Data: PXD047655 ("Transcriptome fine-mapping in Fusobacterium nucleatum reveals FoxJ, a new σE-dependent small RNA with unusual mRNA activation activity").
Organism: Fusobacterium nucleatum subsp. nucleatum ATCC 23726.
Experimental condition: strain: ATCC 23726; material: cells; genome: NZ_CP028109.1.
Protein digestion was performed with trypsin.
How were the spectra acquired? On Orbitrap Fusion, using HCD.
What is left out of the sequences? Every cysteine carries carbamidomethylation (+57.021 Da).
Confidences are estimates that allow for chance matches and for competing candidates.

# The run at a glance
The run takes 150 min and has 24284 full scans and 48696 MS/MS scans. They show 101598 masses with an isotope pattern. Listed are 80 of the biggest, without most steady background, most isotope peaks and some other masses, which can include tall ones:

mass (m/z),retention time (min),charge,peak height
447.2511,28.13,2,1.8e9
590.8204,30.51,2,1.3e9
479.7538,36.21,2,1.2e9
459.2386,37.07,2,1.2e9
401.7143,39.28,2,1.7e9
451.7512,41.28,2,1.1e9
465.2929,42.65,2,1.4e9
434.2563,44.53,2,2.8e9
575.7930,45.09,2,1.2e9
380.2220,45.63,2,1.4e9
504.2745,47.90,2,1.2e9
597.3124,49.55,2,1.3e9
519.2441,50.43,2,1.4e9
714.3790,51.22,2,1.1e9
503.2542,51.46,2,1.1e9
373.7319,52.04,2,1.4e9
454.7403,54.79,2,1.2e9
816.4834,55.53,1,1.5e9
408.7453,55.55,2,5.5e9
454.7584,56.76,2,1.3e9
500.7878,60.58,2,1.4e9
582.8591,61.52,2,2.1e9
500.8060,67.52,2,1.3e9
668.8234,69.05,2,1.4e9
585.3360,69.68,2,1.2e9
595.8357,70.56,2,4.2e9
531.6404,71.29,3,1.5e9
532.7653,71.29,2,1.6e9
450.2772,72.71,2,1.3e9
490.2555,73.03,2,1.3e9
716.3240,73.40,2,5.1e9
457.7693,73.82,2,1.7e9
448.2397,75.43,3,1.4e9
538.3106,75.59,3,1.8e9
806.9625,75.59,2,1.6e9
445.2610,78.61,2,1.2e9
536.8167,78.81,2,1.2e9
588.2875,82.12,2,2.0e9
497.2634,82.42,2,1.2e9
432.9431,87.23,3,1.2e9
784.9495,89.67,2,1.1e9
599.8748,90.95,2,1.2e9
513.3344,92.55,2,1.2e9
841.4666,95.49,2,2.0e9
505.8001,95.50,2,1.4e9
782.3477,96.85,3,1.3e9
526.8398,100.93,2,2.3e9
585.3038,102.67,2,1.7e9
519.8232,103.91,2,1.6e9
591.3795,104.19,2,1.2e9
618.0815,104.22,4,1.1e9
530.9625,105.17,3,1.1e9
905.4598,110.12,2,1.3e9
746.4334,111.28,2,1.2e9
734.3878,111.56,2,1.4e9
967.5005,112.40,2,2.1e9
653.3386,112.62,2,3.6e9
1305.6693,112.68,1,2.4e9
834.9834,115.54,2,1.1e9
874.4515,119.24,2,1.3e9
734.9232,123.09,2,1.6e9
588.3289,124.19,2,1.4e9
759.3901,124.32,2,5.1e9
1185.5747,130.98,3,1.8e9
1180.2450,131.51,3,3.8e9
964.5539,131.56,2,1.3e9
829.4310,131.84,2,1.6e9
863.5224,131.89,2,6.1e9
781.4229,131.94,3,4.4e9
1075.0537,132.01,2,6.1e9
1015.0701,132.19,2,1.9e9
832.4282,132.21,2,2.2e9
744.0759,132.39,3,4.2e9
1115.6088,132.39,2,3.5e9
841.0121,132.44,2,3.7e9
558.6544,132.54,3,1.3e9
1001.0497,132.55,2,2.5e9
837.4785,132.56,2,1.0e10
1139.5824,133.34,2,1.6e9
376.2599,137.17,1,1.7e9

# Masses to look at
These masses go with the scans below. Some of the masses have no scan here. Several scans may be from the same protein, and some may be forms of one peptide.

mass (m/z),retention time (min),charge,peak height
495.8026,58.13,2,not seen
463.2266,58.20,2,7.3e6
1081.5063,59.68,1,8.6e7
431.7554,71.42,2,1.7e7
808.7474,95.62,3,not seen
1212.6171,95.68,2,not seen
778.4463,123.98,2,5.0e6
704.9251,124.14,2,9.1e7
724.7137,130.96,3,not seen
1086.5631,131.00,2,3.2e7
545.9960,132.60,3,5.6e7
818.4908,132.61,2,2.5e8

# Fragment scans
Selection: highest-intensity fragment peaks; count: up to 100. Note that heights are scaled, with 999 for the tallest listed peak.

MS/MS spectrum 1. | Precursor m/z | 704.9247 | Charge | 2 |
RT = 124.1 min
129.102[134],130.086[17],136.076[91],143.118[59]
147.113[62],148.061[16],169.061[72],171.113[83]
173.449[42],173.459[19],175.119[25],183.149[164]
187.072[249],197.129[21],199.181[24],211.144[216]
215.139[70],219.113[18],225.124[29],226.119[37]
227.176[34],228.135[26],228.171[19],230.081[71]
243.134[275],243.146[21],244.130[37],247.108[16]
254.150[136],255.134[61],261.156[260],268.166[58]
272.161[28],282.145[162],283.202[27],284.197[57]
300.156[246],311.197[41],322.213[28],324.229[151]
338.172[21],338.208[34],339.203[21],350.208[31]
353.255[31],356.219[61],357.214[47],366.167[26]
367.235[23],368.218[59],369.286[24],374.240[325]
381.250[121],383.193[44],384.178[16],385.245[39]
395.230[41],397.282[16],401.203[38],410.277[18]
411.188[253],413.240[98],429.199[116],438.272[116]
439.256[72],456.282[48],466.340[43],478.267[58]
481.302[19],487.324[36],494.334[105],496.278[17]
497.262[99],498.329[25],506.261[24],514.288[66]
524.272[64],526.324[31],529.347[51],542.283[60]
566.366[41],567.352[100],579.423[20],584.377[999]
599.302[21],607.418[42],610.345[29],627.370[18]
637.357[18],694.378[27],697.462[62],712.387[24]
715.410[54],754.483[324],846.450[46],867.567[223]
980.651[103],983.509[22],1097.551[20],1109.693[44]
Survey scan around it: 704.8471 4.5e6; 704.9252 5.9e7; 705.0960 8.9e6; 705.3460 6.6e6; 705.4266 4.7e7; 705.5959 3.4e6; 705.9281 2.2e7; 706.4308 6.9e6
Best hit: EGLELLGIPILNK 99%
From: Arginine--tRNA ligase (argS, Q8RG14)
Interpreted peaks: [(129.102, "y1-18"), (130.086, "y1-17"), (143.118, "int GL-28"), (147.113, "y1"), (169.061, "b2-18"), (171.113, "int GL"), (183.149, "int IP-28"), (187.072, "b2"), (199.181, "int LL-28"), (211.144, "int IP"), (215.139, "int LE-28"), (225.124, "int LE-18"), (227.176, "int LL"), (228.135, "int LN"), (243.134, "int LE"), (243.146, "y2-18"), (244.130, "y2-17"), (261.156, "y2"), (268.166, "int GIP"), (272.161, "a3"), (282.145, "b3-18"), (284.197, "int LLG"), (300.156, "b3"), (324.229, "int IPI"), (338.208, "int LEL-18"), (356.219, "int LEL"), (357.214, "y3-17"), (374.240, "y3"), (381.250, "int LGIP"), (397.282, "int LLGI"), (401.203, "a4"), (411.188, "b4-18"), (413.240, "int GLEL"), (429.199, "b4"), (438.272, "int PILN"), (487.324, "y4"), (514.288, "a5"), (524.272, "b5-18"), (542.283, "b5"), (567.352, "y5-17"), (584.377, "y5"), (637.357, "b6-18"), (694.378, "b7-18"), (697.462, "y6"), (712.387, "b7"), (754.483, "y7"), (867.567, "y8"), (980.651, "y9"), (1109.693, "y10")]
Likely co-fragmented peptide: YM[Oxidation]GYKPSPLSGFDLFNHMADIVAAR (4+), giving y1 175.119, y5 529.347, y7 715.410, y8 846.450, y9 983.509, y10 1097.551

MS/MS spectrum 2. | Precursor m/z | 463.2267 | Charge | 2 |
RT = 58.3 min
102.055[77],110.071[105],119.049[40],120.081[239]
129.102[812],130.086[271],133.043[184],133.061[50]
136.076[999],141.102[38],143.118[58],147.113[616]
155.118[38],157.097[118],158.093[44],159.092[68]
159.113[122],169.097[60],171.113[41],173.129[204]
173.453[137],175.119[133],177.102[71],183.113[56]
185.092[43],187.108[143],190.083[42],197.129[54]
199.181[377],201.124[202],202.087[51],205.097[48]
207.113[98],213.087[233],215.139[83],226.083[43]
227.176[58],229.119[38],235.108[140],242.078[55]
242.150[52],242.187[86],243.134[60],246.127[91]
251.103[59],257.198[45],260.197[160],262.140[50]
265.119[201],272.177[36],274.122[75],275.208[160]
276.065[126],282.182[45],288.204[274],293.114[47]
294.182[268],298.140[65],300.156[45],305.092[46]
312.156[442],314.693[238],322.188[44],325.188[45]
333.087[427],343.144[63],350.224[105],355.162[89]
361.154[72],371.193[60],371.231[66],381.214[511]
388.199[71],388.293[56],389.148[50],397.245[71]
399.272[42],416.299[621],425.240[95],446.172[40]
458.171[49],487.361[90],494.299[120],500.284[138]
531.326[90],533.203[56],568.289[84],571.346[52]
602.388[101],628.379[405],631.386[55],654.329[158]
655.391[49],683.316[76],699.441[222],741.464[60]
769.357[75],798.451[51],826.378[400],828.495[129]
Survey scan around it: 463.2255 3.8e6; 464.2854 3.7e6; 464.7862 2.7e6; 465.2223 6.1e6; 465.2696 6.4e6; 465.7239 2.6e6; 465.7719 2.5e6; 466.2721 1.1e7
Best hit: VGDCISFK 99%
From: ROK family protein (xylR, D5RDU4)
Interpreted peaks: [(120.081, "Imm-F"), (129.102, "a2"), (130.086, "y1-17"), (133.043, "Imm-C(cam)"), (147.113, "y1"), (157.097, "b2"), (294.182, "y2"), (333.087, "int GDC"), (343.144, "int CIS-18"), (361.154, "int CIS"), (381.214, "y3"), (389.148, "int DCI"), (446.172, "int GDCI"), (494.299, "y4"), (654.329, "y5"), (769.357, "y6"), (826.378, "y7")]

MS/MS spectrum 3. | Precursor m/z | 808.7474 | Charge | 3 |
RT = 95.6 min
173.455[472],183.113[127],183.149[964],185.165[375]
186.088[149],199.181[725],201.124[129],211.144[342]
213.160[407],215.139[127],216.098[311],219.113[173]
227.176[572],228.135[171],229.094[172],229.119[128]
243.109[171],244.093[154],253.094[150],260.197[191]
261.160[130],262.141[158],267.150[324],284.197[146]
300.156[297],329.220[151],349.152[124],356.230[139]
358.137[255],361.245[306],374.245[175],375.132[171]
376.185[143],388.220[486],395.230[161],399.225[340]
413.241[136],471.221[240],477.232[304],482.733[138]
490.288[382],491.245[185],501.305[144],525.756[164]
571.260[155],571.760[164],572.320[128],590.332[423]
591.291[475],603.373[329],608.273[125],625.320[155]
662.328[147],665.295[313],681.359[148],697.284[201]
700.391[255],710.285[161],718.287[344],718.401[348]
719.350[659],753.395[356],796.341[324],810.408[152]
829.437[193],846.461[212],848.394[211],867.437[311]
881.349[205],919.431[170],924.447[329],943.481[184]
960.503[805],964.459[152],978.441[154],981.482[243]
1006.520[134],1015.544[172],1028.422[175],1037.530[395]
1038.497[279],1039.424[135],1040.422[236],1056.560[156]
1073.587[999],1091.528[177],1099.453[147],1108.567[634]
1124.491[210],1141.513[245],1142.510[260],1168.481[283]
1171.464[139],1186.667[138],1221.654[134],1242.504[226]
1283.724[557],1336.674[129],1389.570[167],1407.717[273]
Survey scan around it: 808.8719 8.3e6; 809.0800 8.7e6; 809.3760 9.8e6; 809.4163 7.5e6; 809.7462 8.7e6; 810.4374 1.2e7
Best hit: KLNSFYNNCPILNQDIETLK 99%
From: Arginine--tRNA ligase (argS, Q8RG14)
Interpreted peaks: [(260.197, "y2"), (349.152, "int NSF"), (356.230, "b3"), (358.137, "int NQD"), (361.245, "y3"), (471.221, "int LNQD"), (482.733, "b8-17^2"), (490.288, "y4"), (491.245, "b8^2"), (571.260, "b9^2"), (571.760, "b9^2 iso1"), (572.320, "b5-18"), (590.332, "b5"), (603.373, "y5"), (681.359, "int PILNQD"), (700.391, "y6-18"), (718.401, "y6"), (753.395, "b6"), (829.437, "y7-17"), (846.461, "y7"), (867.437, "b7"), (943.481, "y8-17"), (960.503, "y8"), (964.459, "b8-17"), (981.482, "b8"), (1056.560, "y9-17"), (1073.587, "y9"), (1124.491, "b9-17"), (1141.513, "b9"), (1142.510, "b9 iso1"), (1186.667, "y10"), (1283.724, "y11")]

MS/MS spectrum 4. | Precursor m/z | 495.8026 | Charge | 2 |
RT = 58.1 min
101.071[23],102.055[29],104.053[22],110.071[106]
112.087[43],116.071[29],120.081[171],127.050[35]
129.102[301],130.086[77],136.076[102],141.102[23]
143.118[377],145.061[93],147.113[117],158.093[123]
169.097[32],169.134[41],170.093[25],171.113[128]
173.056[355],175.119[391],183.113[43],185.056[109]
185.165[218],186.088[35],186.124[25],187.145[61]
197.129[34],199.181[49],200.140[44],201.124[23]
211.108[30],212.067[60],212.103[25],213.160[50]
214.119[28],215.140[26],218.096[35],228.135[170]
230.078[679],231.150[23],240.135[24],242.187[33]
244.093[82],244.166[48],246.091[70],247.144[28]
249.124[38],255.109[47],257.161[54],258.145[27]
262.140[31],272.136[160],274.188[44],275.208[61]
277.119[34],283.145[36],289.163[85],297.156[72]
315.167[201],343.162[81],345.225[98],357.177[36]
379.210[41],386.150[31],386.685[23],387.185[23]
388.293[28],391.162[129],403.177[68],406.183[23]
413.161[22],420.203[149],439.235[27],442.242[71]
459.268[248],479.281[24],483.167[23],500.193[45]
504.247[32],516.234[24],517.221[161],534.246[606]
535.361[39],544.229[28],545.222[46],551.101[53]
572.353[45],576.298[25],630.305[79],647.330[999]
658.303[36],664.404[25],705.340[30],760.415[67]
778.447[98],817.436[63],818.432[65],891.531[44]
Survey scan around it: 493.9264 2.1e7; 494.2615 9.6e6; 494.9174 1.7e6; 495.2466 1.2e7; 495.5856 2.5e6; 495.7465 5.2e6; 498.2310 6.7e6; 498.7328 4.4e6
Best hit: VLNEFLKK 90%
From: ROK family protein (xylR, D5RDU4)
Interpreted peaks: [(102.055, "Imm-E"), (120.081, "Imm-F"), (129.102, "y1-18"), (130.086, "y1-17"), (147.113, "y1"), (185.165, "a2"), (213.160, "b2"), (275.208, "y2"), (388.293, "y3"), (535.361, "y4"), (664.404, "y5"), (778.447, "y6"), (891.531, "y7")]

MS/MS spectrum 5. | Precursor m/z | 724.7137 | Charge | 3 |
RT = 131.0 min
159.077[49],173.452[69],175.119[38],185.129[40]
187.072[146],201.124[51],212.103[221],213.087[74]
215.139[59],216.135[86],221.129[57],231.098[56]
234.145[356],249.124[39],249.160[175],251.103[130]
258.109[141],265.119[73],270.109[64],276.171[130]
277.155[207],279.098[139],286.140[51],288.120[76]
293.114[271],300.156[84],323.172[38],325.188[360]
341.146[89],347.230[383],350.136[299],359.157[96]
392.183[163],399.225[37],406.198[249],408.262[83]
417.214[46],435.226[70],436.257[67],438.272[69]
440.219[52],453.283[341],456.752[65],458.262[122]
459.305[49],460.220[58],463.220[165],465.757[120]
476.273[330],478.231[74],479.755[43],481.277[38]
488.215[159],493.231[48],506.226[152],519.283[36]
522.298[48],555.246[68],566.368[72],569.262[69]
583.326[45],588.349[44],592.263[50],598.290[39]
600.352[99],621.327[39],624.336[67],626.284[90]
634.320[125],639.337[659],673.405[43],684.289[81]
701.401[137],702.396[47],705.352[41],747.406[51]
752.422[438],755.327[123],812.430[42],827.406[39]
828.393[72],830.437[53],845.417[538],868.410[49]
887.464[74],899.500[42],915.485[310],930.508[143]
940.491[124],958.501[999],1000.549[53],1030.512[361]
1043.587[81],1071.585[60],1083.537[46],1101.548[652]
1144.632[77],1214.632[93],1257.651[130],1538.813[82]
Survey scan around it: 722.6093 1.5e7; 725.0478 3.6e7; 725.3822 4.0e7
Best hit: AGETFKPNLIADYLYELSK 99%
From: Arginine--tRNA ligase (argS, Q8RG14)
Interpreted peaks: [(159.077, "int GE-28"), (185.129, "int IA"), (187.072, "int GE"), (201.124, "int LS"), (212.103, "int PN"), (213.087, "int ET-18"), (216.135, "y2-18"), (221.129, "int TF-28"), (231.098, "int ET"), (234.145, "y2"), (249.124, "int TF"), (249.160, "int YL-28"), (251.103, "int DY-28"), (258.109, "b3"), (265.119, "int YE-28"), (270.109, "int GET-18"), (276.171, "int FK"), (277.155, "int YL"), (279.098, "int DY"), (288.120, "int GET"), (293.114, "int YE"), (300.156, "int IAD"), (325.188, "int PNL"), (341.146, "b4-18"), (347.230, "y3"), (350.136, "int ADY"), (359.157, "b4"), (392.183, "int DYL"), (406.198, "int LYE"), (438.272, "int PNLI"), (440.219, "int YLY"), (453.283, "int KPNL"), (458.262, "y4-18"), (463.220, "int IADY"), (476.273, "y4"), (478.231, "a5"), (479.755, "b9^2"), (488.215, "b5-18"), (493.231, "int YELS"), (506.226, "b5"), (519.283, "int LYEL"), (555.246, "int DYLY"), (569.262, "int YLYE"), (621.327, "y5-18"), (624.336, "int PNLIAD"), (634.320, "b6"), (639.337, "y5"), (752.422, "y6"), (827.406, "b8-18"), (828.393, "b8-17"), (845.417, "b8"), (915.485, "y7"), (930.508, "a9"), (940.491, "b9-18"), (958.501, "b9"), (1030.512, "y8"), (1043.587, "a10"), (1071.585, "b10"), (1083.537, "y9-18"), (1101.548, "y9"), (1214.632, "y10"), (1257.651, "b12"), (1538.813, "y13")]

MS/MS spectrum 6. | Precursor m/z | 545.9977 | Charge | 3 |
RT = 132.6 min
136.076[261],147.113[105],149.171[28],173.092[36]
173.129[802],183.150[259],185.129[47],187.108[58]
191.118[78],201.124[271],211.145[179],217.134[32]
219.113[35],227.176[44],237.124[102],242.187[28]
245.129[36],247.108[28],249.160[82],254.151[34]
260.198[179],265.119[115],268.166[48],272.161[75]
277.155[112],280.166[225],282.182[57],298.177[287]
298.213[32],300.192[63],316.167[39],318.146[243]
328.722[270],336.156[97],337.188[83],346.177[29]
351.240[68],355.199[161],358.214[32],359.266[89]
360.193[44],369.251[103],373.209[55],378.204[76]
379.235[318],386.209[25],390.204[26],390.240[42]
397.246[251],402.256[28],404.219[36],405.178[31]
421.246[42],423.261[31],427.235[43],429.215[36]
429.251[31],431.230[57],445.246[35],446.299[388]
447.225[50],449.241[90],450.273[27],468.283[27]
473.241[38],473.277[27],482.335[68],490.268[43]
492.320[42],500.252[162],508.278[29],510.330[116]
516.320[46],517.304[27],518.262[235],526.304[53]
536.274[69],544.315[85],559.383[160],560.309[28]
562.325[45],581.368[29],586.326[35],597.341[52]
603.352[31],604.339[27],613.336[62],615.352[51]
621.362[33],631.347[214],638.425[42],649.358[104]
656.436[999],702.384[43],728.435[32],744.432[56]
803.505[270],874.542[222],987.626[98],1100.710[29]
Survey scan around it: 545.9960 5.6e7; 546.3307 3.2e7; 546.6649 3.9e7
Best hit: SLATYLLAFPISVLK 99%
From: Arginine--tRNA ligase (argS, Q8RG14)
Interpreted peaks: [(136.076, "Imm-Y"), (147.113, "y1"), (173.092, "int AT"), (173.129, "a2"), (183.150, "int PI-28"), (185.129, "int LA"), (187.108, "int SV"), (191.118, "int AF-28"), (201.124, "b2"), (211.145, "int PI"), (217.134, "int FP-28"), (219.113, "int AF"), (227.176, "int LL"), (237.124, "int TY-28"), (242.187, "y2-18"), (245.129, "int FP"), (247.108, "int TY-18"), (249.160, "int YL-28"), (254.151, "b3-18"), (260.198, "y2"), (265.119, "int TY"), (272.161, "b3"), (277.155, "int YL"), (280.166, "int PIS-18"), (282.182, "int ISV-18"), (298.177, "int PIS"), (298.213, "int LLA"), (300.192, "int ISV"), (316.167, "int AFP"), (318.146, "int ATY-18"), (328.722, "y6^2"), (336.156, "int ATY"), (355.199, "b4-18"), (358.214, "int FPI"), (359.266, "y3"), (360.193, "int TYL-18"), (373.209, "b4"), (378.204, "int TYL"), (390.240, "int YLL"), (397.246, "int PISV"), (402.256, "y7^2"), (429.251, "int LAFP"), (445.246, "int FPIS"), (446.299, "y4"), (449.241, "int LATY"), (508.278, "a5"), (510.330, "int PISVL"), (518.262, "b5-18"), (536.274, "b5"), (559.383, "y5"), (621.362, "a6"), (631.347, "b6-18"), (638.425, "y6-18"), (649.358, "b6"), (656.436, "y6"), (744.432, "b7-18"), (803.505, "y7"), (874.542, "y8"), (987.626, "y9"), (1100.710, "y10")]

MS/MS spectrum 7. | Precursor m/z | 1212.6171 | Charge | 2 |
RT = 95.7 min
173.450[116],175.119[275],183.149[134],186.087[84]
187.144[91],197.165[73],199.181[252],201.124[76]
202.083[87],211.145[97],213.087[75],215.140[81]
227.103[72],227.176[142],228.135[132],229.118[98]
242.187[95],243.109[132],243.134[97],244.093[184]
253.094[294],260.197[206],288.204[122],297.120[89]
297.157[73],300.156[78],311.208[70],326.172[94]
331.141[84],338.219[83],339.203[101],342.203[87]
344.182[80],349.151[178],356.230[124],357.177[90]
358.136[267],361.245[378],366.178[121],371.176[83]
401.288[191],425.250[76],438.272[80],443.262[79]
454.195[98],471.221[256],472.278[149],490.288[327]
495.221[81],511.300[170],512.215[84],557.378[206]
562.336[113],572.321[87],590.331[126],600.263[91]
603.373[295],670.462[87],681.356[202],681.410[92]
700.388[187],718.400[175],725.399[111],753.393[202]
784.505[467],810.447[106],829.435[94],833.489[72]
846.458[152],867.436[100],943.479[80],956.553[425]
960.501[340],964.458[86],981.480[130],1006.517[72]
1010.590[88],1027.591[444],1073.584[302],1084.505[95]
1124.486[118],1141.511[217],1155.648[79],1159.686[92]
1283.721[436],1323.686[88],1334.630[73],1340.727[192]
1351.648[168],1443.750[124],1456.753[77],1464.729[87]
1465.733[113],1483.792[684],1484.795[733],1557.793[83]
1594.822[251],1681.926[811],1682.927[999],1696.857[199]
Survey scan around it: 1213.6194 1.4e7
Same neutral mass as scan 3, in a different charge state and at about the same time. Shared peaks include scan 3's y3, y4, y5, y6, y7, y8, y9 and y11.
Best hit: KLNSFYNNCPILNQDIETLK 99%
From: Arginine--tRNA ligase (argS, Q8RG14)
Interpreted peaks: [(242.187, "b2"), (260.197, "y2"), (326.172, "int IET-18"), (331.141, "int NSF-18"), (338.219, "b3-18"), (339.203, "b3-17"), (344.182, "int IET"), (349.151, "int NSF"), (356.230, "b3"), (357.177, "int QDI"), (358.136, "int NQD"), (361.245, "y3"), (371.176, "int CPI"), (425.250, "b4-18"), (438.272, "int PILN"), (443.262, "b4"), (471.221, "int LNQD"), (472.278, "y4-18"), (490.288, "y4"), (512.215, "int NSFY"), (562.336, "a5"), (572.321, "b5-18"), (590.331, "b5"), (603.373, "y5"), (681.356, "int PILNQD"), (700.388, "y6-18"), (718.400, "y6"), (725.399, "a6"), (753.393, "b6"), (829.435, "y7-17"), (846.458, "y7"), (867.436, "b7"), (943.479, "y8-17"), (960.501, "y8"), (964.458, "b8-17"), (981.480, "b8"), (1073.584, "y9"), (1124.486, "b9-17"), (1141.511, "b9"), (1283.721, "y11"), (1334.630, "b11-17"), (1351.648, "b11"), (1443.750, "y12"), (1464.729, "b12"), (1465.733, "b12 iso1"), (1557.793, "y13")]

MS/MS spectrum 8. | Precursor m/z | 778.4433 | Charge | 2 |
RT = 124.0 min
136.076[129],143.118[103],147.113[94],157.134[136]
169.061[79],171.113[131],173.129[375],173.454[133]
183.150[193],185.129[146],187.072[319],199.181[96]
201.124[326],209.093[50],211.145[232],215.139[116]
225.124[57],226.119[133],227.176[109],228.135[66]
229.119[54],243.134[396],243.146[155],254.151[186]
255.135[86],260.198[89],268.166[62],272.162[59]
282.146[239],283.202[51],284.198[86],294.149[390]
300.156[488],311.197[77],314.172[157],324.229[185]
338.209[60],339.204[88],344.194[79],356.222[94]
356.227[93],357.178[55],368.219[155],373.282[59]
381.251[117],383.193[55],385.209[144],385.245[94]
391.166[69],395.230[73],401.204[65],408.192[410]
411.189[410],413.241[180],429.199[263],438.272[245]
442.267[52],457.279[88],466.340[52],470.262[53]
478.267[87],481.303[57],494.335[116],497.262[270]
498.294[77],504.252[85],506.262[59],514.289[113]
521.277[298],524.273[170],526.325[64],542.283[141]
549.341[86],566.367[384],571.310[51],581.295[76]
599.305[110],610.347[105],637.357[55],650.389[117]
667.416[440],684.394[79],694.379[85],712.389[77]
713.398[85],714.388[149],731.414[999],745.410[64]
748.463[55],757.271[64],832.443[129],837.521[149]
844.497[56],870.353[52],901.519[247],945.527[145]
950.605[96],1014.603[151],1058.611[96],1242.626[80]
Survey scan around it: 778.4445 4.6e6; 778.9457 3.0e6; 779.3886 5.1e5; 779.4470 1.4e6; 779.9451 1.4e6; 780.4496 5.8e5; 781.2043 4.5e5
Against scan 1, this peptide measures about 147.04 Da heavier. Shared peaks include scan 1's b2, b3, b4, b5 and b7. Moved by the same mass: scan 1's y1 to 294.149 (y2 here), y2 to 408.192 (y3 here), y3 to 521.277 (y4 here), y5 to 731.414 (y6 here), y6 to 844.497 (y7 here).
Best hit: EGLELLGIPILNKM[Oxidation] 99%
From: Arginine--tRNA ligase (argS, Q8RG14)
Interpreted peaks: [(169.061, "b2-18"), (187.072, "b2"), (268.166, "int GIP"), (272.162, "a3"), (282.146, "b3-18"), (284.198, "int LLG"), (294.149, "y2"), (300.156, "b3"), (324.229, "int IPI"), (344.194, "y3-64"), (381.251, "int LGIP"), (391.166, "y3-17"), (401.204, "a4"), (408.192, "y3"), (411.189, "b4-18"), (413.241, "int GLEL"), (429.199, "b4"), (438.272, "int PILN"), (457.279, "y4-64"), (504.252, "y4-17"), (514.289, "a5"), (521.277, "y4"), (524.273, "b5-18"), (542.283, "b5"), (566.367, "int PILNK"), (637.357, "b6-18"), (667.416, "y6-64"), (684.394, "a7"), (694.379, "b7-18"), (712.389, "b7"), (714.388, "y6-17"), (731.414, "y6"), (837.521, "y8-64"), (844.497, "y7"), (901.519, "y8"), (950.605, "y9-64"), (1014.603, "y9")]
Likely co-fragmented peptide: ALEALILSGALDEIK (2+), giving y1 147.113, b2 185.129, y2 260.198, b3 314.172, b4 385.209, b5 498.294, y7 745.410, y8 832.443, y9 945.527, y10 1058.611

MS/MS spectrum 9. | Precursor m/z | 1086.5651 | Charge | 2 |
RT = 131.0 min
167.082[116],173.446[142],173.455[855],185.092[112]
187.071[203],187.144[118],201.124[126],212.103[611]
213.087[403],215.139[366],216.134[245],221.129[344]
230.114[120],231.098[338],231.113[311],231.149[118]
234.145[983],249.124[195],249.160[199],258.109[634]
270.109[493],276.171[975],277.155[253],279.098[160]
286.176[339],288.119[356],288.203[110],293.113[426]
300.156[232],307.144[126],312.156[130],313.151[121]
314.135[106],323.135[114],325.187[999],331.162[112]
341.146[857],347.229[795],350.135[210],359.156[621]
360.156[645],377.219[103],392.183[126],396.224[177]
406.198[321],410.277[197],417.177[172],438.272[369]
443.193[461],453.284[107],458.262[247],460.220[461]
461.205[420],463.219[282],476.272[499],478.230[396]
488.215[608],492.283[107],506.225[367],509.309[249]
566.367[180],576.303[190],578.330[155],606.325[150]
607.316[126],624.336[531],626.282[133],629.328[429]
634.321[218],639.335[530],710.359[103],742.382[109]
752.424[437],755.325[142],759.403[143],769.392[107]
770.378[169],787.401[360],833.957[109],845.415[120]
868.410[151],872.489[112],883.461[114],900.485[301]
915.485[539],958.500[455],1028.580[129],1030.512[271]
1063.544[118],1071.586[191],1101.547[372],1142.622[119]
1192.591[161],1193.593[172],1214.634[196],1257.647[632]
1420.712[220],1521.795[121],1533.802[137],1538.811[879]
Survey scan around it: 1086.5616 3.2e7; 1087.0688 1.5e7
Same neutral mass as scan 5, at another charge and at about the same time. The peaks in common include scan 5's y4, y5, y6, y7, y8, y9, y10 and y13.
Best hit: AGETFKPNLIADYLYELSK 99%
From: Arginine--tRNA ligase (argS, Q8RG14)
Interpreted peaks: [(216.134, "y2-18"), (230.114, "a3"), (234.145, "y2"), (258.109, "b3"), (270.109, "int GET-18"), (288.119, "int GET"), (300.156, "int IAD"), (325.187, "int PNL"), (331.162, "a4"), (341.146, "b4-18"), (347.229, "y3"), (350.135, "int ADY"), (359.156, "b4"), (377.219, "int TFK"), (392.183, "int DYL"), (406.198, "int LYE"), (438.272, "int PNLI"), (453.284, "int KPNL"), (458.262, "y4-18"), (463.219, "int IADY"), (476.272, "y4"), (478.230, "a5"), (488.215, "b5-18"), (506.225, "b5"), (509.309, "int PNLIA"), (606.325, "a6"), (624.336, "int PNLIAD"), (629.328, "b12^2"), (634.321, "b6"), (639.335, "y5"), (752.424, "y6"), (833.957, "y14^2"), (845.415, "b8"), (915.485, "y7"), (958.500, "b9"), (1030.512, "y8"), (1071.586, "b10"), (1101.547, "y9"), (1142.622, "b11"), (1214.634, "y10"), (1257.647, "b12"), (1420.712, "b13"), (1521.795, "y13-17"), (1533.802, "b14"), (1538.811, "y13")]

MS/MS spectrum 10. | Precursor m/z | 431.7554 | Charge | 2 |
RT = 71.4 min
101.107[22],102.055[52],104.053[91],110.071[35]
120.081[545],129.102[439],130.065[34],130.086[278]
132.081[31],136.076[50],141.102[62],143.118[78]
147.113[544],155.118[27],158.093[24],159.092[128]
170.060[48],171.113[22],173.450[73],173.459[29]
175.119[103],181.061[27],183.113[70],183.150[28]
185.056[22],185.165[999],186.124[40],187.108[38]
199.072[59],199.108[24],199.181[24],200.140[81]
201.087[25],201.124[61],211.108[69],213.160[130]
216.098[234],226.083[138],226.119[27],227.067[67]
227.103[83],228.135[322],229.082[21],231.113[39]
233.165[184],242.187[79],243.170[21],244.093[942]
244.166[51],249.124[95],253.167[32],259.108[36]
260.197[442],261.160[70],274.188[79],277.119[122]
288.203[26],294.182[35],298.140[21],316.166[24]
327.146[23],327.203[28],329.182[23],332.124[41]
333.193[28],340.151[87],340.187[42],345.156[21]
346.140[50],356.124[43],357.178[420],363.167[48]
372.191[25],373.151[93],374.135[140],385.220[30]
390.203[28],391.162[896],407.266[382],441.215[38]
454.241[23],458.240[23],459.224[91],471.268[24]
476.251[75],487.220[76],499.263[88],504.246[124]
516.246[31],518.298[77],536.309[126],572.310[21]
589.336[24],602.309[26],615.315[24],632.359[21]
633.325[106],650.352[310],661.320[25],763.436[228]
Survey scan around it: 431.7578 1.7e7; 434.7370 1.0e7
Against scan 4, this peptide measures about 128.09 Da lighter. Recurring here: that scan's b2 and y1. Moved by the same mass: scan 4's y3 to 260.197 (y2 here), y4 to 407.266 (y3 here), y5 to 536.309 (y4 here), y6 to 650.352 (y5 here), y7 to 763.436 (y6 here).
Best hit: VLNEFLK 99%
From: ROK family protein (xylR, D5RDU4)
Interpreted peaks: [(101.107, "Imm-K"), (102.055, "Imm-E"), (120.081, "Imm-F"), (129.102, "y1-18"), (130.086, "y1-17"), (147.113, "y1"), (185.165, "a2"), (213.160, "b2"), (242.187, "y2-18"), (243.170, "y2-17"), (260.197, "y2"), (327.203, "b3"), (357.178, "int LNE"), (372.191, "int EFL-18"), (373.151, "int NEF-18"), (390.203, "int EFL"), (391.162, "int NEF"), (407.266, "y3"), (504.246, "int LNEF"), (518.298, "y4-18"), (536.309, "y4"), (633.325, "y5-17"), (650.352, "y5"), (763.436, "y6")]

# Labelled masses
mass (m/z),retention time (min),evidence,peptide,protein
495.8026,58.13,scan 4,VLNEFLKK,xylR
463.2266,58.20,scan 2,VGDCISFK,xylR
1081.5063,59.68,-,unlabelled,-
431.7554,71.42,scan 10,VLNEFLK,xylR
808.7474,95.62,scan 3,KLNSFYNNCPILNQDIETLK,argS
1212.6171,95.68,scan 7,KLNSFYNNCPILNQDIETLK,argS
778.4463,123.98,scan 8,EGLELLGIPILNKM[Oxidation],argS
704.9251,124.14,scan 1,EGLELLGIPILNK,argS
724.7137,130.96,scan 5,AGETFKPNLIADYLYELSK,argS
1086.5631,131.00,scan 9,AGETFKPNLIADYLYELSK,argS
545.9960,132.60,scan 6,SLATYLLAFPISVLK,argS
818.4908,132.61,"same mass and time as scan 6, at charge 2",SLATYLLAFPISVLK,argS

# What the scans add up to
- Scans 1, 3, 5, 6, 7, 8 and 9: 5 peptides of Arginine--tRNA ligase (argS, Q8RG14). These scans cover residues 488-541 and 556-569 of its 569 residues.
- Scans 2, 4 and 10: 3 peptides of ROK family protein (xylR, D5RDU4). These scans cover residues 88-95 and 292-299 of its 416 residues.